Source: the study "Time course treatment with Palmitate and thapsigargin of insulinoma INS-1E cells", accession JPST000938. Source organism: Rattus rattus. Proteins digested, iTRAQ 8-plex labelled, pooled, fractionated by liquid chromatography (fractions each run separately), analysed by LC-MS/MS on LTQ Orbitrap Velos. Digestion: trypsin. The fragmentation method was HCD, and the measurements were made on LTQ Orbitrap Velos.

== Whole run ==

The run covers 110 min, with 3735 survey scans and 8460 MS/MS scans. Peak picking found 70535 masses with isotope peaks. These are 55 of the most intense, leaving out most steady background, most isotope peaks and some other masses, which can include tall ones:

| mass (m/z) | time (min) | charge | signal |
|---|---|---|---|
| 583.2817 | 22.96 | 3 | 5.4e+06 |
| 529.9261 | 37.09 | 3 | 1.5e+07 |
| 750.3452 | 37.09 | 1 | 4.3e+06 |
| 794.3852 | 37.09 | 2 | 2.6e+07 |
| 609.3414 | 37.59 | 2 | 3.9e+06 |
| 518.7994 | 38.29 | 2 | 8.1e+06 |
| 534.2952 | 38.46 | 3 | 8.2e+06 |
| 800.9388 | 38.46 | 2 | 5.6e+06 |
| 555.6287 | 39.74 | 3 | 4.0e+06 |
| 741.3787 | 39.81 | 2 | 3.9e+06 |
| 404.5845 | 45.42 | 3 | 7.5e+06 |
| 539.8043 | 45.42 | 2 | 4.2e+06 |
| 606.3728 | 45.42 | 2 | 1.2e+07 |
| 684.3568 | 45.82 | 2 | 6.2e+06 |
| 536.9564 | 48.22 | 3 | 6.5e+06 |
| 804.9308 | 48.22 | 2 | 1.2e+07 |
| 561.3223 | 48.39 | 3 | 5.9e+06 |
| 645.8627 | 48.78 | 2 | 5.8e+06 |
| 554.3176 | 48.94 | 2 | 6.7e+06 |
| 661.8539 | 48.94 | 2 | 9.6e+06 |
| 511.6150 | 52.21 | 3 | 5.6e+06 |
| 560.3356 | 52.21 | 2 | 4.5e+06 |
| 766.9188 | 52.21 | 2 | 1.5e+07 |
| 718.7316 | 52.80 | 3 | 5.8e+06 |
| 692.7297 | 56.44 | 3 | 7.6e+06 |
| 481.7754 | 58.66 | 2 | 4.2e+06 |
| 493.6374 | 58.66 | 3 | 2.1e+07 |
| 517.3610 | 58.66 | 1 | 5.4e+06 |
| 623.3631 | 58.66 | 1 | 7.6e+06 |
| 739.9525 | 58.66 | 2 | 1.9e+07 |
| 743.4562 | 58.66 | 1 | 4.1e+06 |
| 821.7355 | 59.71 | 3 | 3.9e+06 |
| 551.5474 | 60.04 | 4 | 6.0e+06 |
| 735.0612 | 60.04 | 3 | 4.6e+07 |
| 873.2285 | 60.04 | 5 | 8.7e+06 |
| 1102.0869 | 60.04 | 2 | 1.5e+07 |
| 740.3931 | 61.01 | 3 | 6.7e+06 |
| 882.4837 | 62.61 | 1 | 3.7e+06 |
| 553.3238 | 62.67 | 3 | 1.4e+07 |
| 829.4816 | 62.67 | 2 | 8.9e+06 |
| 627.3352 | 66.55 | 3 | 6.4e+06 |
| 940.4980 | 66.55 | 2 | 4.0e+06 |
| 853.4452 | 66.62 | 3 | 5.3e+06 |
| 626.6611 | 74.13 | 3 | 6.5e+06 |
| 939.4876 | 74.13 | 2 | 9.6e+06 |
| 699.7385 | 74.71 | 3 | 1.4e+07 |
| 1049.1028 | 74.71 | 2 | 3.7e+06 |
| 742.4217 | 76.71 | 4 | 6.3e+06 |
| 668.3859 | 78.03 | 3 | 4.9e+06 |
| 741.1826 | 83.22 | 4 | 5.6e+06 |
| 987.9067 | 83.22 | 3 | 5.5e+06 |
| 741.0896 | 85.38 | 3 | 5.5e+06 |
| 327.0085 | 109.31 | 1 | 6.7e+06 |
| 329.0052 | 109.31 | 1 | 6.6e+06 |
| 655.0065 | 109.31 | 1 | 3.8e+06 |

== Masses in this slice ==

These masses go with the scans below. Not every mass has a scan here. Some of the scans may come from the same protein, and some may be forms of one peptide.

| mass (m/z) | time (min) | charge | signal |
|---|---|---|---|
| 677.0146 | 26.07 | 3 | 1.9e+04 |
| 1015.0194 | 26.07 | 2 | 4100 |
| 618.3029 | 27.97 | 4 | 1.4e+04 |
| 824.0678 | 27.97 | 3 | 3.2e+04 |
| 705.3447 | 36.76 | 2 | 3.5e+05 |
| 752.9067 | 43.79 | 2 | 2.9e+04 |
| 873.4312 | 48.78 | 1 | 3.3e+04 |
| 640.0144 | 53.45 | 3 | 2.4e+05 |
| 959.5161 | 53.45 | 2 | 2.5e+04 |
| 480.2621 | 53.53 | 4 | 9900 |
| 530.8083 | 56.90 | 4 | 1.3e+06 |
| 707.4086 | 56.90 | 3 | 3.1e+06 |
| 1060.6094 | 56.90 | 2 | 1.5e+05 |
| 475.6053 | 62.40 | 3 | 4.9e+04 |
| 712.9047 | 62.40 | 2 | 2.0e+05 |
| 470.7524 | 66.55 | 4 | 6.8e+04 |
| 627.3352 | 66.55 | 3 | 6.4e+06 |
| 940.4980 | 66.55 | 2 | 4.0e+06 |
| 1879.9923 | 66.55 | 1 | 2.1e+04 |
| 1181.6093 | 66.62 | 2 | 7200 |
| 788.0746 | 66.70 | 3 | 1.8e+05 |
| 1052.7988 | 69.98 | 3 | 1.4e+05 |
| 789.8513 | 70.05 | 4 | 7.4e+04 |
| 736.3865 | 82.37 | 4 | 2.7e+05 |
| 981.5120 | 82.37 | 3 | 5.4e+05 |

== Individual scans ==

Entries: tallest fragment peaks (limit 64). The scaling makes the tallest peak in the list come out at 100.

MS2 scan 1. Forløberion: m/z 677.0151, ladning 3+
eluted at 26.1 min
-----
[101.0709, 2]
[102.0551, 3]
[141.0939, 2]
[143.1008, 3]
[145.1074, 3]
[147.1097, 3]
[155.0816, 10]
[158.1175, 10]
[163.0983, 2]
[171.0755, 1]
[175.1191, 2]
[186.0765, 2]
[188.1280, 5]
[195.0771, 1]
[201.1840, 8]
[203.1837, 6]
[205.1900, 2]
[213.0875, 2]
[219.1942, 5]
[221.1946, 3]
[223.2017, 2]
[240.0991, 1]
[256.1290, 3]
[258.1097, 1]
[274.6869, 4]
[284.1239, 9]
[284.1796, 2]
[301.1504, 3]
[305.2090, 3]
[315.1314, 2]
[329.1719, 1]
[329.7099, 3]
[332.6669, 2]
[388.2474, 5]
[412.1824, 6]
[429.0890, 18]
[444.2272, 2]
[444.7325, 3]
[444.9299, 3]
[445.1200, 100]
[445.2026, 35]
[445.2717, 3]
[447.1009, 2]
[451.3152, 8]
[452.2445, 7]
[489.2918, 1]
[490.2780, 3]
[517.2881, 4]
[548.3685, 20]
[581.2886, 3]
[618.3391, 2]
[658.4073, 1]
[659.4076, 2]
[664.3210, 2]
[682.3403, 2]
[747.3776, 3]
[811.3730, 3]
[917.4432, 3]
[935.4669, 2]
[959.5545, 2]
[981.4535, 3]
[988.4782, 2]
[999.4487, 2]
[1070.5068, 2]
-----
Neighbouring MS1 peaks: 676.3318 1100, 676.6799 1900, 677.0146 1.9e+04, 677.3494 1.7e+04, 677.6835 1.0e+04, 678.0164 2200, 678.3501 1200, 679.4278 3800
Possible peptides:
1) (itraq8)-M(ox)ETETSAPGEQPK(itraq8) [99%]
Source protein: Electrogenic sodium bicarbonate cotransporter 1 (Slc4a4, Q9JI66, Rattus norvegicus)
Peak identities: imm Q (101.0709); imm E (102.0551); y2(2+) (274.6869); whole tag (305.2090); y1 (451.3152); b1 (452.2445); b2-CH4SO (517.2881); y2 (548.3685); b2 (581.2886); b3-CH4SO (618.3391); y3-H2O (658.4073); y3-NH3 (659.4076); b3-H2O (664.3210); b3 (682.3403); b4-CH4SO (747.3776); b4 (811.3730); b6-CH4SO (935.4669); y6 (959.5545); b6-H2O (981.4535); b6 (999.4487); b7 (1070.5068)

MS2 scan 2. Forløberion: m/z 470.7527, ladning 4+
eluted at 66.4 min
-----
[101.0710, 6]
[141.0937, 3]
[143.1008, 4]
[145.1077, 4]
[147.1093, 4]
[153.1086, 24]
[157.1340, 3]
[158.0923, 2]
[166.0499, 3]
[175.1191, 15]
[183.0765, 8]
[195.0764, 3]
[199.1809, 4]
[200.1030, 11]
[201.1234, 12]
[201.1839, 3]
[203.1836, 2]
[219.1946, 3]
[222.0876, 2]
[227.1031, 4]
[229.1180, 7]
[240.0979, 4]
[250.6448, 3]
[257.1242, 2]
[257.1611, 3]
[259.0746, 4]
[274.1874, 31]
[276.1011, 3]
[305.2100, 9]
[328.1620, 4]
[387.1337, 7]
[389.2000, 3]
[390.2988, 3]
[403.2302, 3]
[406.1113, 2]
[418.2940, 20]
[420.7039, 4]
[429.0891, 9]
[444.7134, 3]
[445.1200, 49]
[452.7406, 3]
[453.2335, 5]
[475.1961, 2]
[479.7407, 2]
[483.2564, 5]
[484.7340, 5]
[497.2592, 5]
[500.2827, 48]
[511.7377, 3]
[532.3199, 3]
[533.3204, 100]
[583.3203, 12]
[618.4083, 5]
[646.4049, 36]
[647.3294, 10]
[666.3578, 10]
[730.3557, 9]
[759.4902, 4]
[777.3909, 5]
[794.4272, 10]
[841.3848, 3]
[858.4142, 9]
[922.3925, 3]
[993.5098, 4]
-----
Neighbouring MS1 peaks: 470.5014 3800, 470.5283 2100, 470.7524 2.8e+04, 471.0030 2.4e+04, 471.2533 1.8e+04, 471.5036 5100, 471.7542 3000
Possible peptides:
1) (itraq8)-LDLIAQQM(ox)M(ox)PEVR [99%]
Source protein: V-type proton ATPase subunit E 1 (Atp6v1e1, Q6PCU2, Rattus norvegicus)
Peak identities: imm Q (101.0710); y1-NH3 (158.0923); y1 (175.1191); int(AQ) (200.1030); int(DL-CO) (201.1234); int(PE) (227.1031); int(DL) (229.1180); y4(2+) (250.6448); int(QQ) (257.1242); y2-NH3 (257.1611); y2 (274.1874); int(QM(ox)) (276.1011); whole tag (305.2100); int(AQQ) (328.1620); a1 (390.2988); y3 (403.2302); b1 (418.2940); int(AQQM(ox)) (475.1961); y4-NH3 (483.2564); y4 (500.2827); b2 (533.3204); y5-CH4SO (583.3203); a3 (618.4083); b3 (646.4049); y6-CH4SO (730.3557); b4 (759.4902); y7-CH4SO (858.4142)

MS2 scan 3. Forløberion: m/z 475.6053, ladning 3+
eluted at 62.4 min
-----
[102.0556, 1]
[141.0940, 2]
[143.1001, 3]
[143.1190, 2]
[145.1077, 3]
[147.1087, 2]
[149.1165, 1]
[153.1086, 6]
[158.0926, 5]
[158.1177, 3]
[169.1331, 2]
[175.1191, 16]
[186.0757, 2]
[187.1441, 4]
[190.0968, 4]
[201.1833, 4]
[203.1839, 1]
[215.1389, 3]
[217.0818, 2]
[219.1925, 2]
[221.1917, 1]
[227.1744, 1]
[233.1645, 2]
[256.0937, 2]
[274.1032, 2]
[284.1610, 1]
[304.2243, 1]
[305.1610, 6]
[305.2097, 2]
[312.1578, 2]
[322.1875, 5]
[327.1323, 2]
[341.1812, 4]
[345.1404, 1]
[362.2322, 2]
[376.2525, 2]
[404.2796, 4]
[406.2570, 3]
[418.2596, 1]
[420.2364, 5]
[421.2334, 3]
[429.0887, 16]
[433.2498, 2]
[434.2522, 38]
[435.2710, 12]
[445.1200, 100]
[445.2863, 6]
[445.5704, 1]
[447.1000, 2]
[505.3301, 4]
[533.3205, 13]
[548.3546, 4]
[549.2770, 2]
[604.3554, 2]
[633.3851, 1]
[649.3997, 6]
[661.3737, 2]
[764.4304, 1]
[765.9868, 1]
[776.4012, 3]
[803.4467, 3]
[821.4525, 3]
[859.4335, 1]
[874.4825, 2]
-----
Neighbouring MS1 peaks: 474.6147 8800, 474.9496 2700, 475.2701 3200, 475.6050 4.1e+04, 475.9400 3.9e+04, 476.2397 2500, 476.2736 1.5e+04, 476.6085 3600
Possible peptides:
1) (itraq8)-EVAGDTIIFR [99%]
Source protein: Neurofascin (Nfasc, P97685, Rattus norvegicus)
Peak identities: imm E (102.0556); y1-NH3 (158.0926); y1 (175.1191); int(GDT-H2O) (256.0937); int(GDT) (274.1032); y2-NH3 (305.1610); whole tag (305.2097); y2 (322.1875); int(AGDT) (345.1404); a1 (406.2570); b1 (434.2522); y3 (435.2710); a2 (505.3301); b2 (533.3205); y4 (548.3546); b3 (604.3554); a4 (633.3851); y5 (649.3997); b4 (661.3737); y6 (764.4304); b5 (776.4012); y7-H2O (803.4467); y7 (821.4525); b6-H2O (859.4335); y8-H2O (874.4825)

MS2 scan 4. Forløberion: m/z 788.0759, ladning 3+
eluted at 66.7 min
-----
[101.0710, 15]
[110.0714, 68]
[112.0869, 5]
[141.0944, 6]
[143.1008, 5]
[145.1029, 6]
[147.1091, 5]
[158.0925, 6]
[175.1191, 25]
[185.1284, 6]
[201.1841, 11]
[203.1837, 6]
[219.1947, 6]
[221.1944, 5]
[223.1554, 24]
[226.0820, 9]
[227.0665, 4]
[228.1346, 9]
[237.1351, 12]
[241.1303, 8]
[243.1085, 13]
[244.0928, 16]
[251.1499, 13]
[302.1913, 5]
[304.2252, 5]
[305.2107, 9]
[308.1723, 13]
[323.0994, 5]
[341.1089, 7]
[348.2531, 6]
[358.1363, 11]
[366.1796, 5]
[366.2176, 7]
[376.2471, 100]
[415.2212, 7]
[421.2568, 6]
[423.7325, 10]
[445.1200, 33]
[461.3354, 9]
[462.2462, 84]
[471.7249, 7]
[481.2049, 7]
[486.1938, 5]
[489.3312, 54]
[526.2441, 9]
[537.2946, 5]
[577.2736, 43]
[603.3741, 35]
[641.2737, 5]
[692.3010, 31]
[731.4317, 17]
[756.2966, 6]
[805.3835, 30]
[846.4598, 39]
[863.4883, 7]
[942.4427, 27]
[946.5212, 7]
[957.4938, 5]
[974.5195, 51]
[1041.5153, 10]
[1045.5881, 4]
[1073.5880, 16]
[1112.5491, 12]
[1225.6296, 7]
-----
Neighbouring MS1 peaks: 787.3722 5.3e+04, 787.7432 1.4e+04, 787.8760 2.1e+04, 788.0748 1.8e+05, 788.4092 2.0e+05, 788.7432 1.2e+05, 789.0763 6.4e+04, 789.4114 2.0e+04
Possible peptides:
1) (itraq8)-ALNQDQVIAVHIDN(deam)GFM(ox)R [90%]
Source protein: GMP synthase [glutamine-hydrolyzing] (Gmps, Q4V7C6, Rattus norvegicus)
Peak identities: imm Q (101.0710); imm H (110.0714); imm R-NH3 (112.0869); y1-NH3 (158.0925); y1 (175.1191); int(IA) (185.1284); int(HI-CO) (223.1554); int(LN) (228.1346); int(VH) (237.1351); int(NQ) (243.1085); int(QD) (244.0928); int(HI) (251.1499); whole tag (305.2107); int(AVH) (308.1723); a1 (348.2531); int(NQD) (358.1363); int(HID) (366.1796); b1 (376.2471); int(IAVH) (421.2568); a2 (461.3354); y4-CH4SO (462.2462); int(HIDN(deam)) (481.2049); int(NQDQ) (486.1938); b2 (489.3312); y4 (526.2441); y5-CH4SO (577.2736); b3 (603.3741); y5 (641.2737); y6-CH4SO (692.3010); b4 (731.4317); y6 (756.2966); y7-CH4SO (805.3835); b5 (846.4598); y8-CH4SO (942.4427); a6 (946.5212); b6-NH3 (957.4938); b6 (974.5195); y9-CH4SO (1041.5153); a7 (1045.5881); b7 (1073.5880); y10-CH4SO (1112.5491); y11-CH4SO (1225.6296)

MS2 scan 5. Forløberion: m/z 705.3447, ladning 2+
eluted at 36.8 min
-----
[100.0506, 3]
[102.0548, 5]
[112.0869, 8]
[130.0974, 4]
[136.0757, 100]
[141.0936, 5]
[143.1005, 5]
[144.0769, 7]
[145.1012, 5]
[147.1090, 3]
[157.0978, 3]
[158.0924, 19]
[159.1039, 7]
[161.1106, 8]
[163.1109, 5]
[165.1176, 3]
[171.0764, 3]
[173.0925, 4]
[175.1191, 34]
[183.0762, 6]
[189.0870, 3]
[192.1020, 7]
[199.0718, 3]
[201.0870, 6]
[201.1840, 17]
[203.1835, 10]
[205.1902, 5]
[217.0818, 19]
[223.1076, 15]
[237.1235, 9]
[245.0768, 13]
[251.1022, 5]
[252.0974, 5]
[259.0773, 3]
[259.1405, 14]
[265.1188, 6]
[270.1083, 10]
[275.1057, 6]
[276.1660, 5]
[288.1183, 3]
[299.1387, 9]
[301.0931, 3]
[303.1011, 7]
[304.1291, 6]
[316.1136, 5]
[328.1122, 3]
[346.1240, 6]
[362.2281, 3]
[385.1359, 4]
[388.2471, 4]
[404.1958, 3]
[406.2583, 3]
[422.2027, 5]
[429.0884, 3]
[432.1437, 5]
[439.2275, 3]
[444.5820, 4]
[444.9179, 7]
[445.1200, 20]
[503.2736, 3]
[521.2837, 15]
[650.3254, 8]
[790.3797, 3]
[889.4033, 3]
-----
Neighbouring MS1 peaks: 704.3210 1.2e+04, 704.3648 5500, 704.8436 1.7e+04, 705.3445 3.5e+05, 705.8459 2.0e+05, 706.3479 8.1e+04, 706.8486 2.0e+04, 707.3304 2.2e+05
Possible peptides:
1) (itraq8)-TDEASYYTR [99%]
Source protein: C3H1-type domain-containing protein (Zc3h11a, A0ABK0LL44, Rattus norvegicus)
Peak identities: imm E (102.0548); imm R-NH3 (112.0869); imm Y (136.0757); y1-NH3 (158.0924); int(EA-CO) (173.0925); y1 (175.1191); int(EA-H2O) (183.0762); int(EA) (201.0870); int(DE-CO) (217.0818); int(SY-CO) (223.1076); int(YT-CO) (237.1235); int(DE) (245.0768); int(SY) (251.1022); y2-NH3 (259.1405); int(YT) (265.1188); int(EAS-H2O) (270.1083); y2 (276.1660); int(EAS) (288.1183); int(DEA) (316.1136); b1 (406.2583); y3-NH3 (422.2027); y3 (439.2275); b2-H2O (503.2736); b2 (521.2837); b3 (650.3254); b5-H2O (790.3797); y7 (889.4033)

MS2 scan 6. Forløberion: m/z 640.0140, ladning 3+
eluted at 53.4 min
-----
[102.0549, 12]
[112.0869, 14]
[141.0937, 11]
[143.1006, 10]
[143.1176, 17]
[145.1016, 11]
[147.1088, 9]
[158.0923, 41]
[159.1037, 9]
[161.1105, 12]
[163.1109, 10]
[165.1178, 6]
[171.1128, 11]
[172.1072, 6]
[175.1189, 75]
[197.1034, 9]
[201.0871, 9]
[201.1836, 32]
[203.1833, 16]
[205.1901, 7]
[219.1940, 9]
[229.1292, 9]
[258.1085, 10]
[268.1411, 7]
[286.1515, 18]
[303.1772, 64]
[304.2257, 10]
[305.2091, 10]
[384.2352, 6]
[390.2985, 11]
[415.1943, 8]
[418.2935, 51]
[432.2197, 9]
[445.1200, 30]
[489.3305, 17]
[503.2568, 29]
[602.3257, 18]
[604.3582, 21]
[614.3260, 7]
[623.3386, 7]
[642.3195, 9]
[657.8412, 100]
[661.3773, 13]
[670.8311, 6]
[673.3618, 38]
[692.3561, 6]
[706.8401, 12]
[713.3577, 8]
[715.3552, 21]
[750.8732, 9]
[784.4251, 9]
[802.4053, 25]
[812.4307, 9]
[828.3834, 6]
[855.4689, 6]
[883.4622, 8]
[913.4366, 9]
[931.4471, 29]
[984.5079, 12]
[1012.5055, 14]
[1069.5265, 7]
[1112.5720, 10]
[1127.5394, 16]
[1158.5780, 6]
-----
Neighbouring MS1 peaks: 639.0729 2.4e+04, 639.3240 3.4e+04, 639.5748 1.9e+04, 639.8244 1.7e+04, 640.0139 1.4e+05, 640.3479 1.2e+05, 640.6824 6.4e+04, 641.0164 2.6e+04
Possible peptides:
1) (itraq8)-LAN(deam)GLGREEAVAEGAR [99%]
Source protein: Interferon regulatory factor 2 binding protein 1 (Irf2bp1, D4AAZ8, Rattus norvegicus)
Peak identities: imm E (102.0549); imm R-NH3 (112.0869); int(GL-CO) (143.1176); y1-NH3 (158.0923); int(GL) (171.1128); y1 (175.1189); int(EA) (201.0871); y2-NH3 (229.1292); int(AEG) (258.1085); y3-NH3 (286.1515); y3 (303.1772); whole tag (305.2091); int(GLGR) (384.2352); a1 (390.2985); y4-NH3 (415.1943); b1 (418.2935); y4 (432.2197); b2 (489.3305); y5 (503.2568); y6 (602.3257); b3 (604.3582); b9(2+) (623.3386); y13(2+) (657.8412); b4 (661.3773); y7 (673.3618); y14-NH3(2+) (706.8401); y14(2+) (715.3552); y15(2+) (750.8732); y8 (802.4053); y9-H2O (913.4366); y9 (931.4471); y11-NH3 (1127.5394)

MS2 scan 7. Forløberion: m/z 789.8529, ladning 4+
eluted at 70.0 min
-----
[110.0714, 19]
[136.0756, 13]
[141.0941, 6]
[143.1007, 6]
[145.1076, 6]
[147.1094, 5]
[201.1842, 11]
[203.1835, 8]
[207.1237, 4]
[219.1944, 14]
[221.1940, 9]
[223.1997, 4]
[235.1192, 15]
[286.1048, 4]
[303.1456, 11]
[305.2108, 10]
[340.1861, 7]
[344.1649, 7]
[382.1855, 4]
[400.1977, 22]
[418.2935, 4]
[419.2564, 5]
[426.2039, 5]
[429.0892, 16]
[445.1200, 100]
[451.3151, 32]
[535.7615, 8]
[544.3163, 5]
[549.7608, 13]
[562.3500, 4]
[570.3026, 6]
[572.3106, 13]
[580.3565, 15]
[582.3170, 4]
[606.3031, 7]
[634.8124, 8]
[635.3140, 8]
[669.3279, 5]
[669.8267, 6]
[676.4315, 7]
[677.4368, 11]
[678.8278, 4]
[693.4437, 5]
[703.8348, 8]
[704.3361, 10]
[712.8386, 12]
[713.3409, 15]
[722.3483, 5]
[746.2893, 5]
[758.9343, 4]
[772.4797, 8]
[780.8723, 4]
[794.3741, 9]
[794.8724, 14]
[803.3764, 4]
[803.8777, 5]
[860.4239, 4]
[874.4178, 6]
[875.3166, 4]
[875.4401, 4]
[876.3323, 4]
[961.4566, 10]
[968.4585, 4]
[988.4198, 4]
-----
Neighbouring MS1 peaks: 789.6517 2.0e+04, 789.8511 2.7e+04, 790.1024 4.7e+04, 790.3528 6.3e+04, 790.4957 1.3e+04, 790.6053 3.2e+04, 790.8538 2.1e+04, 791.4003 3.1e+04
Possible peptides:
1) (itraq8)-NYYESHLGSSYITDSM(ox)LEDC(cam)APHF [99%]
Source protein: Glycerophosphodiester phosphodiesterase 1 (Gde1, Q9JL55, Rattus norvegicus)
Peak identities: imm H (110.0714); imm Y (136.0756); y2 (303.1456); whole tag (305.2108); y3-H2O (382.1855); y3 (400.1977); b1 (419.2564); b6(2+) (549.7608); b2 (582.3170); b7(2+) (606.3031); b8(2+) (634.8124); b8(2+) 13C (635.3140); b9-H2O(2+) (669.3279); b9-H2O(2+) 13C (669.8267); b10-H2O(2+) (712.8386); b10-NH3(2+) (713.3409); y6 (746.2893); b11-H2O(2+) (794.3741); b11-NH3(2+) (794.8724); b11(2+) (803.3764); b11(2+) 13C (803.8777); b4 (874.4178); b5 (961.4566); y8 (988.4198)

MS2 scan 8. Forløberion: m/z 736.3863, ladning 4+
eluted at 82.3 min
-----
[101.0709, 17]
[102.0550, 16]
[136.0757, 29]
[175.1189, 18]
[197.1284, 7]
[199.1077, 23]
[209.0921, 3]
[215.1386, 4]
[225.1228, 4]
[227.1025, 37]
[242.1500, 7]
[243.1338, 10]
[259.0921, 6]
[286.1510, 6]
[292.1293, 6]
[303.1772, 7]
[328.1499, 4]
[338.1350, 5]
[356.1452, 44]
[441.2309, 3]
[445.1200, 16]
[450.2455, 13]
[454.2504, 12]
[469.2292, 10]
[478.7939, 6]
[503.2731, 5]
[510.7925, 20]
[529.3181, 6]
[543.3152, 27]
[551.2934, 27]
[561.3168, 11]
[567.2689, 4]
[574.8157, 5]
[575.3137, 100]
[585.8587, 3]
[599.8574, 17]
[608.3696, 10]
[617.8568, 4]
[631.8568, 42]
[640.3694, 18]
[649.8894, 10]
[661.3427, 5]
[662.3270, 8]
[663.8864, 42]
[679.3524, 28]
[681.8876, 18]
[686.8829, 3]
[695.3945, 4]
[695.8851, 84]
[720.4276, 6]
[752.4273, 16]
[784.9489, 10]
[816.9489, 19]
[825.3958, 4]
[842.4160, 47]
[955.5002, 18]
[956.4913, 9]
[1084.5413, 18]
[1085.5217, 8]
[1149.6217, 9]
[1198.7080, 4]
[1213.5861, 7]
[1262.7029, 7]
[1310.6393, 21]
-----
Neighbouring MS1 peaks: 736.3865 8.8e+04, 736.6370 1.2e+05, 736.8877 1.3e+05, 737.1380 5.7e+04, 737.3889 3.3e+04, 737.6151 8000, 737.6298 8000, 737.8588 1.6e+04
Possible peptides:
1) (itraq8)-M(ox)DRALLELQLEPEELYQTFQR [99%]
Source protein: Elongation factor 2 (Eef2, P05197, Rattus norvegicus)
Peak identities: imm Q (101.0709); imm E (102.0550); imm Y (136.0757); y1 (175.1189); int(EP-CO) (199.1077); int(EP-H2O) (209.0921); int(LE-CO) (215.1386); int(LE-H2O) (225.1228); int(EP) (227.1025); int(LQ) (242.1500); int(LE) (243.1338); int(EE) (259.0921); y2-NH3 (286.1510); int(YQ) (292.1293); y2 (303.1772); int(EPE-H2O) (338.1350); int(EPE) (356.1452); y3 (450.2455); b5(2+) (454.2504); int(LEPE) (469.2292); b2-CH4SO (503.2731); b6(2+) (510.7925); y4 (551.2934); b2 (567.2689); b7(2+) (575.3137); b8(2+) (631.8568); y5-H2O (661.3427); y5-NH3 (662.3270); y5 (679.3524); b9-H2O(2+) (686.8829); b9(2+) (695.8851); b10(2+) (752.4273); b11(2+) (816.9489); y6-NH3 (825.3958); y6 (842.4160); y7 (955.5002); y7 13C (956.4913); y8 (1084.5413); b7 (1149.6217); b8-CH4SO (1198.7080); y9 (1213.5861); b8 (1262.7029); y10 (1310.6393)

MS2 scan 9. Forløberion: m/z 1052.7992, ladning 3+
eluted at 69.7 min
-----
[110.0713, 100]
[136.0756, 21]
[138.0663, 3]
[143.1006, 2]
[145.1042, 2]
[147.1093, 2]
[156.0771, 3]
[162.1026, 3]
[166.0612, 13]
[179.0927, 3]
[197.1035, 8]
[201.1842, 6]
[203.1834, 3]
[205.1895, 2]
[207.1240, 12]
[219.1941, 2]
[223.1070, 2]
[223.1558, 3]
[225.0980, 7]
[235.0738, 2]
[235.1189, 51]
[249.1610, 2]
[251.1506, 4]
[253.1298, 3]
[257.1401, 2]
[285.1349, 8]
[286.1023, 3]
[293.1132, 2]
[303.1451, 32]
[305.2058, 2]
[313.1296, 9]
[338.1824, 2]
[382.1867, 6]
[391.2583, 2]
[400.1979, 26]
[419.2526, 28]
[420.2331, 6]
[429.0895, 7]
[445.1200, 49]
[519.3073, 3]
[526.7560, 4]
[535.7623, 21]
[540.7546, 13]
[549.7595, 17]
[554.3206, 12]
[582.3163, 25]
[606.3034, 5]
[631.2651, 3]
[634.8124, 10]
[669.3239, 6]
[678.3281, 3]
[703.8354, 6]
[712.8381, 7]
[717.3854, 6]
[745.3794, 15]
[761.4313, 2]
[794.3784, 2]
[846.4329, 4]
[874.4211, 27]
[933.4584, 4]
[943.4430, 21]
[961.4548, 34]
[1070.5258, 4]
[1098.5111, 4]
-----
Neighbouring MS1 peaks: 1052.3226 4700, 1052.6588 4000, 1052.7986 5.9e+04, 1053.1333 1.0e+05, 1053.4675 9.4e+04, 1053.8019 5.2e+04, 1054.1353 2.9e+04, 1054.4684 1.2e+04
Same neutral mass as scan 7, at another charge and at about the same time. The peaks in common include that scan's b2, b4, b5, b6(2+), b7(2+), b8(2+), y2 and y3.
Possible peptides:
1) (itraq8)-NYYESHLGSSYITDSM(ox)LEDC(cam)APHF [99%]
Source protein: Glycerophosphodiester phosphodiesterase 1 (Gde1, Q9JL55, Rattus norvegicus)
Peak identities: imm H (110.0713); imm Y (136.0756); int(SH-CO) (197.1035); int(PH-CO) (207.1240); int(HL-CO) (223.1558); int(SH) (225.0980); int(SM(ox)) (235.0738); int(PH) (235.1189); int(HL) (251.1506); y2-H2O (285.1349); int(YE) (293.1132); y2 (303.1451); int(SHL) (338.1824); y3-H2O (382.1867); a1 (391.2583); y3 (400.1979); b1 (419.2526); b6-H2O(2+) (540.7546); b6(2+) (549.7595); a2 (554.3206); b2 (582.3163); b7(2+) (606.3034); y5 (631.2651); b8(2+) (634.8124); b9-H2O(2+) (669.3239); b9(2+) (678.3281); b10-H2O(2+) (712.8381); a3 (717.3854); b3 (745.3794); a4 (846.4329); b4 (874.4211); a5 (933.4584); b5-H2O (943.4430); b5 (961.4548); a6 (1070.5258); b6 (1098.5111)

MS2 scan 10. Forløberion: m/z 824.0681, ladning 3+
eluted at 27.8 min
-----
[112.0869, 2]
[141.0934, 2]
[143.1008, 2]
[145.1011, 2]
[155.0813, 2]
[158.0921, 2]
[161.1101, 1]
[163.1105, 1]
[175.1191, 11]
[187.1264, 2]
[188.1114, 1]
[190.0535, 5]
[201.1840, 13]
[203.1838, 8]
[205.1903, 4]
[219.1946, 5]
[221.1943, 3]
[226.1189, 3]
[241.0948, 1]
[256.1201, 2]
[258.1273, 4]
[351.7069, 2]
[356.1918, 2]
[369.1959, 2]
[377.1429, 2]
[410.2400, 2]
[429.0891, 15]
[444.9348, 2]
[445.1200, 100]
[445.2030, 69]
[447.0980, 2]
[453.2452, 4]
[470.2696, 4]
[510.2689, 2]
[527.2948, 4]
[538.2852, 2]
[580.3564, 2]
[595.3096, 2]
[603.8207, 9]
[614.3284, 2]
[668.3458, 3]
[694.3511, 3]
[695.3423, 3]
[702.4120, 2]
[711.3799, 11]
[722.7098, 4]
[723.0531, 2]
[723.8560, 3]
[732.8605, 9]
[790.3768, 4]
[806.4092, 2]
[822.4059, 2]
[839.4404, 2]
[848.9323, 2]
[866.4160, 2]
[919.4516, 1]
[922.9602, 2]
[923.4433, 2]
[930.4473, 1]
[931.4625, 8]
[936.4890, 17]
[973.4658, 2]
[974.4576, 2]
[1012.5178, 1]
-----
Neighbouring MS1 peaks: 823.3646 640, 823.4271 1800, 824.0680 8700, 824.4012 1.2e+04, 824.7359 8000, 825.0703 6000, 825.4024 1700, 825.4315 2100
Possible peptides:
1) (ac)-M(ox)DPGK(itraq8)DEENRPQPSGPPTR [99%]
Source protein: ERCC excision repair 1, endonuclease non-catalytic subunit (Ercc1, A0ABK0LQQ1, Rattus norvegicus)
Peak identities: imm R-NH3 (112.0869); y1-NH3 (158.0921); y1 (175.1191); b1 (190.0535); y7(2+) (356.1918); y4-NH3 (453.2452); y4 (470.2696); y5-NH3 (510.2689); y5 (527.2948); y10-NH3(2+) (538.2852); y11-NH3(2+) (595.3096); y11(2+) (603.8207); y6 (614.3284); y12(2+) (668.3458); y7-NH3 (694.3511); int(DPGK(itraq8)) (702.4120); y7 (711.3799); y17(3+) (722.7098); y17(3+) 13C (723.0531); y13-H2O(2+) (723.8560); y13(2+) (732.8605); y14(2+) (790.3768); int(K(itraq8)DEE) (806.4092); y8-NH3 (822.4059); y8 (839.4404); y9 (936.4890)

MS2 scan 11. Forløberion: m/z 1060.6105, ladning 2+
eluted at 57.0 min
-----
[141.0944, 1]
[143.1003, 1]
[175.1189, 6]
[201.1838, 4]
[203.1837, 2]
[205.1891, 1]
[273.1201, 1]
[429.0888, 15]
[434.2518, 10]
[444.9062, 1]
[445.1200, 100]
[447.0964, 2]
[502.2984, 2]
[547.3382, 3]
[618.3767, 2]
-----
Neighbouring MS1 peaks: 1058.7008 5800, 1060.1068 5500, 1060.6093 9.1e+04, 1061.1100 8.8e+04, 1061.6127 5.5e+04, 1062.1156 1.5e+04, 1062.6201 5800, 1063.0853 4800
Possible peptides:
1) (itraq8)-ELALQPK(itraq8)DDIVDR [90%]
Source protein: Glycine--tRNA ligase (Gars1, Q5I0G4, Rattus norvegicus)
Peak identities: y1 (175.1189); y2-NH3 (273.1201); b1 (434.2518); y4 (502.2984); b2 (547.3382); b3 (618.3767)

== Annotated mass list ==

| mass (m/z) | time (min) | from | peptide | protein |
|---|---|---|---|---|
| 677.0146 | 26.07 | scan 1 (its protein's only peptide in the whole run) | (itraq8)-M(ox)ETETSAPGEQPK(itraq8) | Slc4a4 (rests on one peptide) |
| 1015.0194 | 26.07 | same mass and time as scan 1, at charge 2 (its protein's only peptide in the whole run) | (itraq8)-M(ox)ETETSAPGEQPK(itraq8) | Slc4a4 (rests on one peptide) |
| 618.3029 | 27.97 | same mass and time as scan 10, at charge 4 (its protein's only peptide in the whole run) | (ac)-M(ox)DPGK(itraq8)DEENRPQPSGPPTR | Ercc1 (rests on one peptide) |
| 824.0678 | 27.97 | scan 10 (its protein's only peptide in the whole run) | (ac)-M(ox)DPGK(itraq8)DEENRPQPSGPPTR | Ercc1 (rests on one peptide) |
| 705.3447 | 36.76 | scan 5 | (itraq8)-TDEASYYTR | Zc3h11a |
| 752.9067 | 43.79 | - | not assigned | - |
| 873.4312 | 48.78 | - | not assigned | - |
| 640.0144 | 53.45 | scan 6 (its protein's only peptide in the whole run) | (itraq8)-LAN(deam)GLGREEAVAEGAR | Irf2bp1 (rests on one peptide) |
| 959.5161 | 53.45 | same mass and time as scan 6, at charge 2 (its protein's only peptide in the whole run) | (itraq8)-LAN(deam)GLGREEAVAEGAR | Irf2bp1 (rests on one peptide) |
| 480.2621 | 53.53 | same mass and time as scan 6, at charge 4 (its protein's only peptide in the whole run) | (itraq8)-LAN(deam)GLGREEAVAEGAR | Irf2bp1 (rests on one peptide) |
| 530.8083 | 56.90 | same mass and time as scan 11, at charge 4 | (itraq8)-ELALQPK(itraq8)DDIVDR | Gars1 |
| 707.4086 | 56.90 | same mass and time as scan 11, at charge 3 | (itraq8)-ELALQPK(itraq8)DDIVDR | Gars1 |
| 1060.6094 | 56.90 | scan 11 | (itraq8)-ELALQPK(itraq8)DDIVDR | Gars1 |
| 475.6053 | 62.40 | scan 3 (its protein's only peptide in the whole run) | (itraq8)-EVAGDTIIFR | Nfasc (rests on one peptide) |
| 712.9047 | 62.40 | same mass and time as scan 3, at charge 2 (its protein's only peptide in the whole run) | (itraq8)-EVAGDTIIFR | Nfasc (rests on one peptide) |
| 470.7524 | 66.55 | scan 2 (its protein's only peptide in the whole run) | (itraq8)-LDLIAQQM(ox)M(ox)PEVR | Atp6v1e1 (rests on one peptide) |
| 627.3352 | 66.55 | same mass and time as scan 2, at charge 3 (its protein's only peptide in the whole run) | (itraq8)-LDLIAQQM(ox)M(ox)PEVR | Atp6v1e1 (rests on one peptide) |
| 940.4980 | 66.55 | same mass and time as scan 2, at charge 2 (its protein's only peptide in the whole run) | (itraq8)-LDLIAQQM(ox)M(ox)PEVR | Atp6v1e1 (rests on one peptide) |
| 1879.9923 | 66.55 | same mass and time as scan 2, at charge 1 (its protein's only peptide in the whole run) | (itraq8)-LDLIAQQM(ox)M(ox)PEVR | Atp6v1e1 (rests on one peptide) |
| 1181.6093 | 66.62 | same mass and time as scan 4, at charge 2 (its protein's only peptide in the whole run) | (itraq8)-ALNQDQVIAVHIDN(deam)GFM(ox)R | Gmps (rests on one peptide) |
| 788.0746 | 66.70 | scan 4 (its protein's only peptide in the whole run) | (itraq8)-ALNQDQVIAVHIDN(deam)GFM(ox)R | Gmps (rests on one peptide) |
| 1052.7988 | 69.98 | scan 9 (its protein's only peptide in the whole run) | (itraq8)-NYYESHLGSSYITDSM(ox)LEDC(cam)APHF | Gde1 (rests on one peptide) |
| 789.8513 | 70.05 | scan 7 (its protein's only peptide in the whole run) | (itraq8)-NYYESHLGSSYITDSM(ox)LEDC(cam)APHF | Gde1 (rests on one peptide) |
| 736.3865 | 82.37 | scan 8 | (itraq8)-M(ox)DRALLELQLEPEELYQTFQR | Eef2 |
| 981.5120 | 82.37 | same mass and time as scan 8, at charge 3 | (itraq8)-M(ox)DRALLELQLEPEELYQTFQR | Eef2 |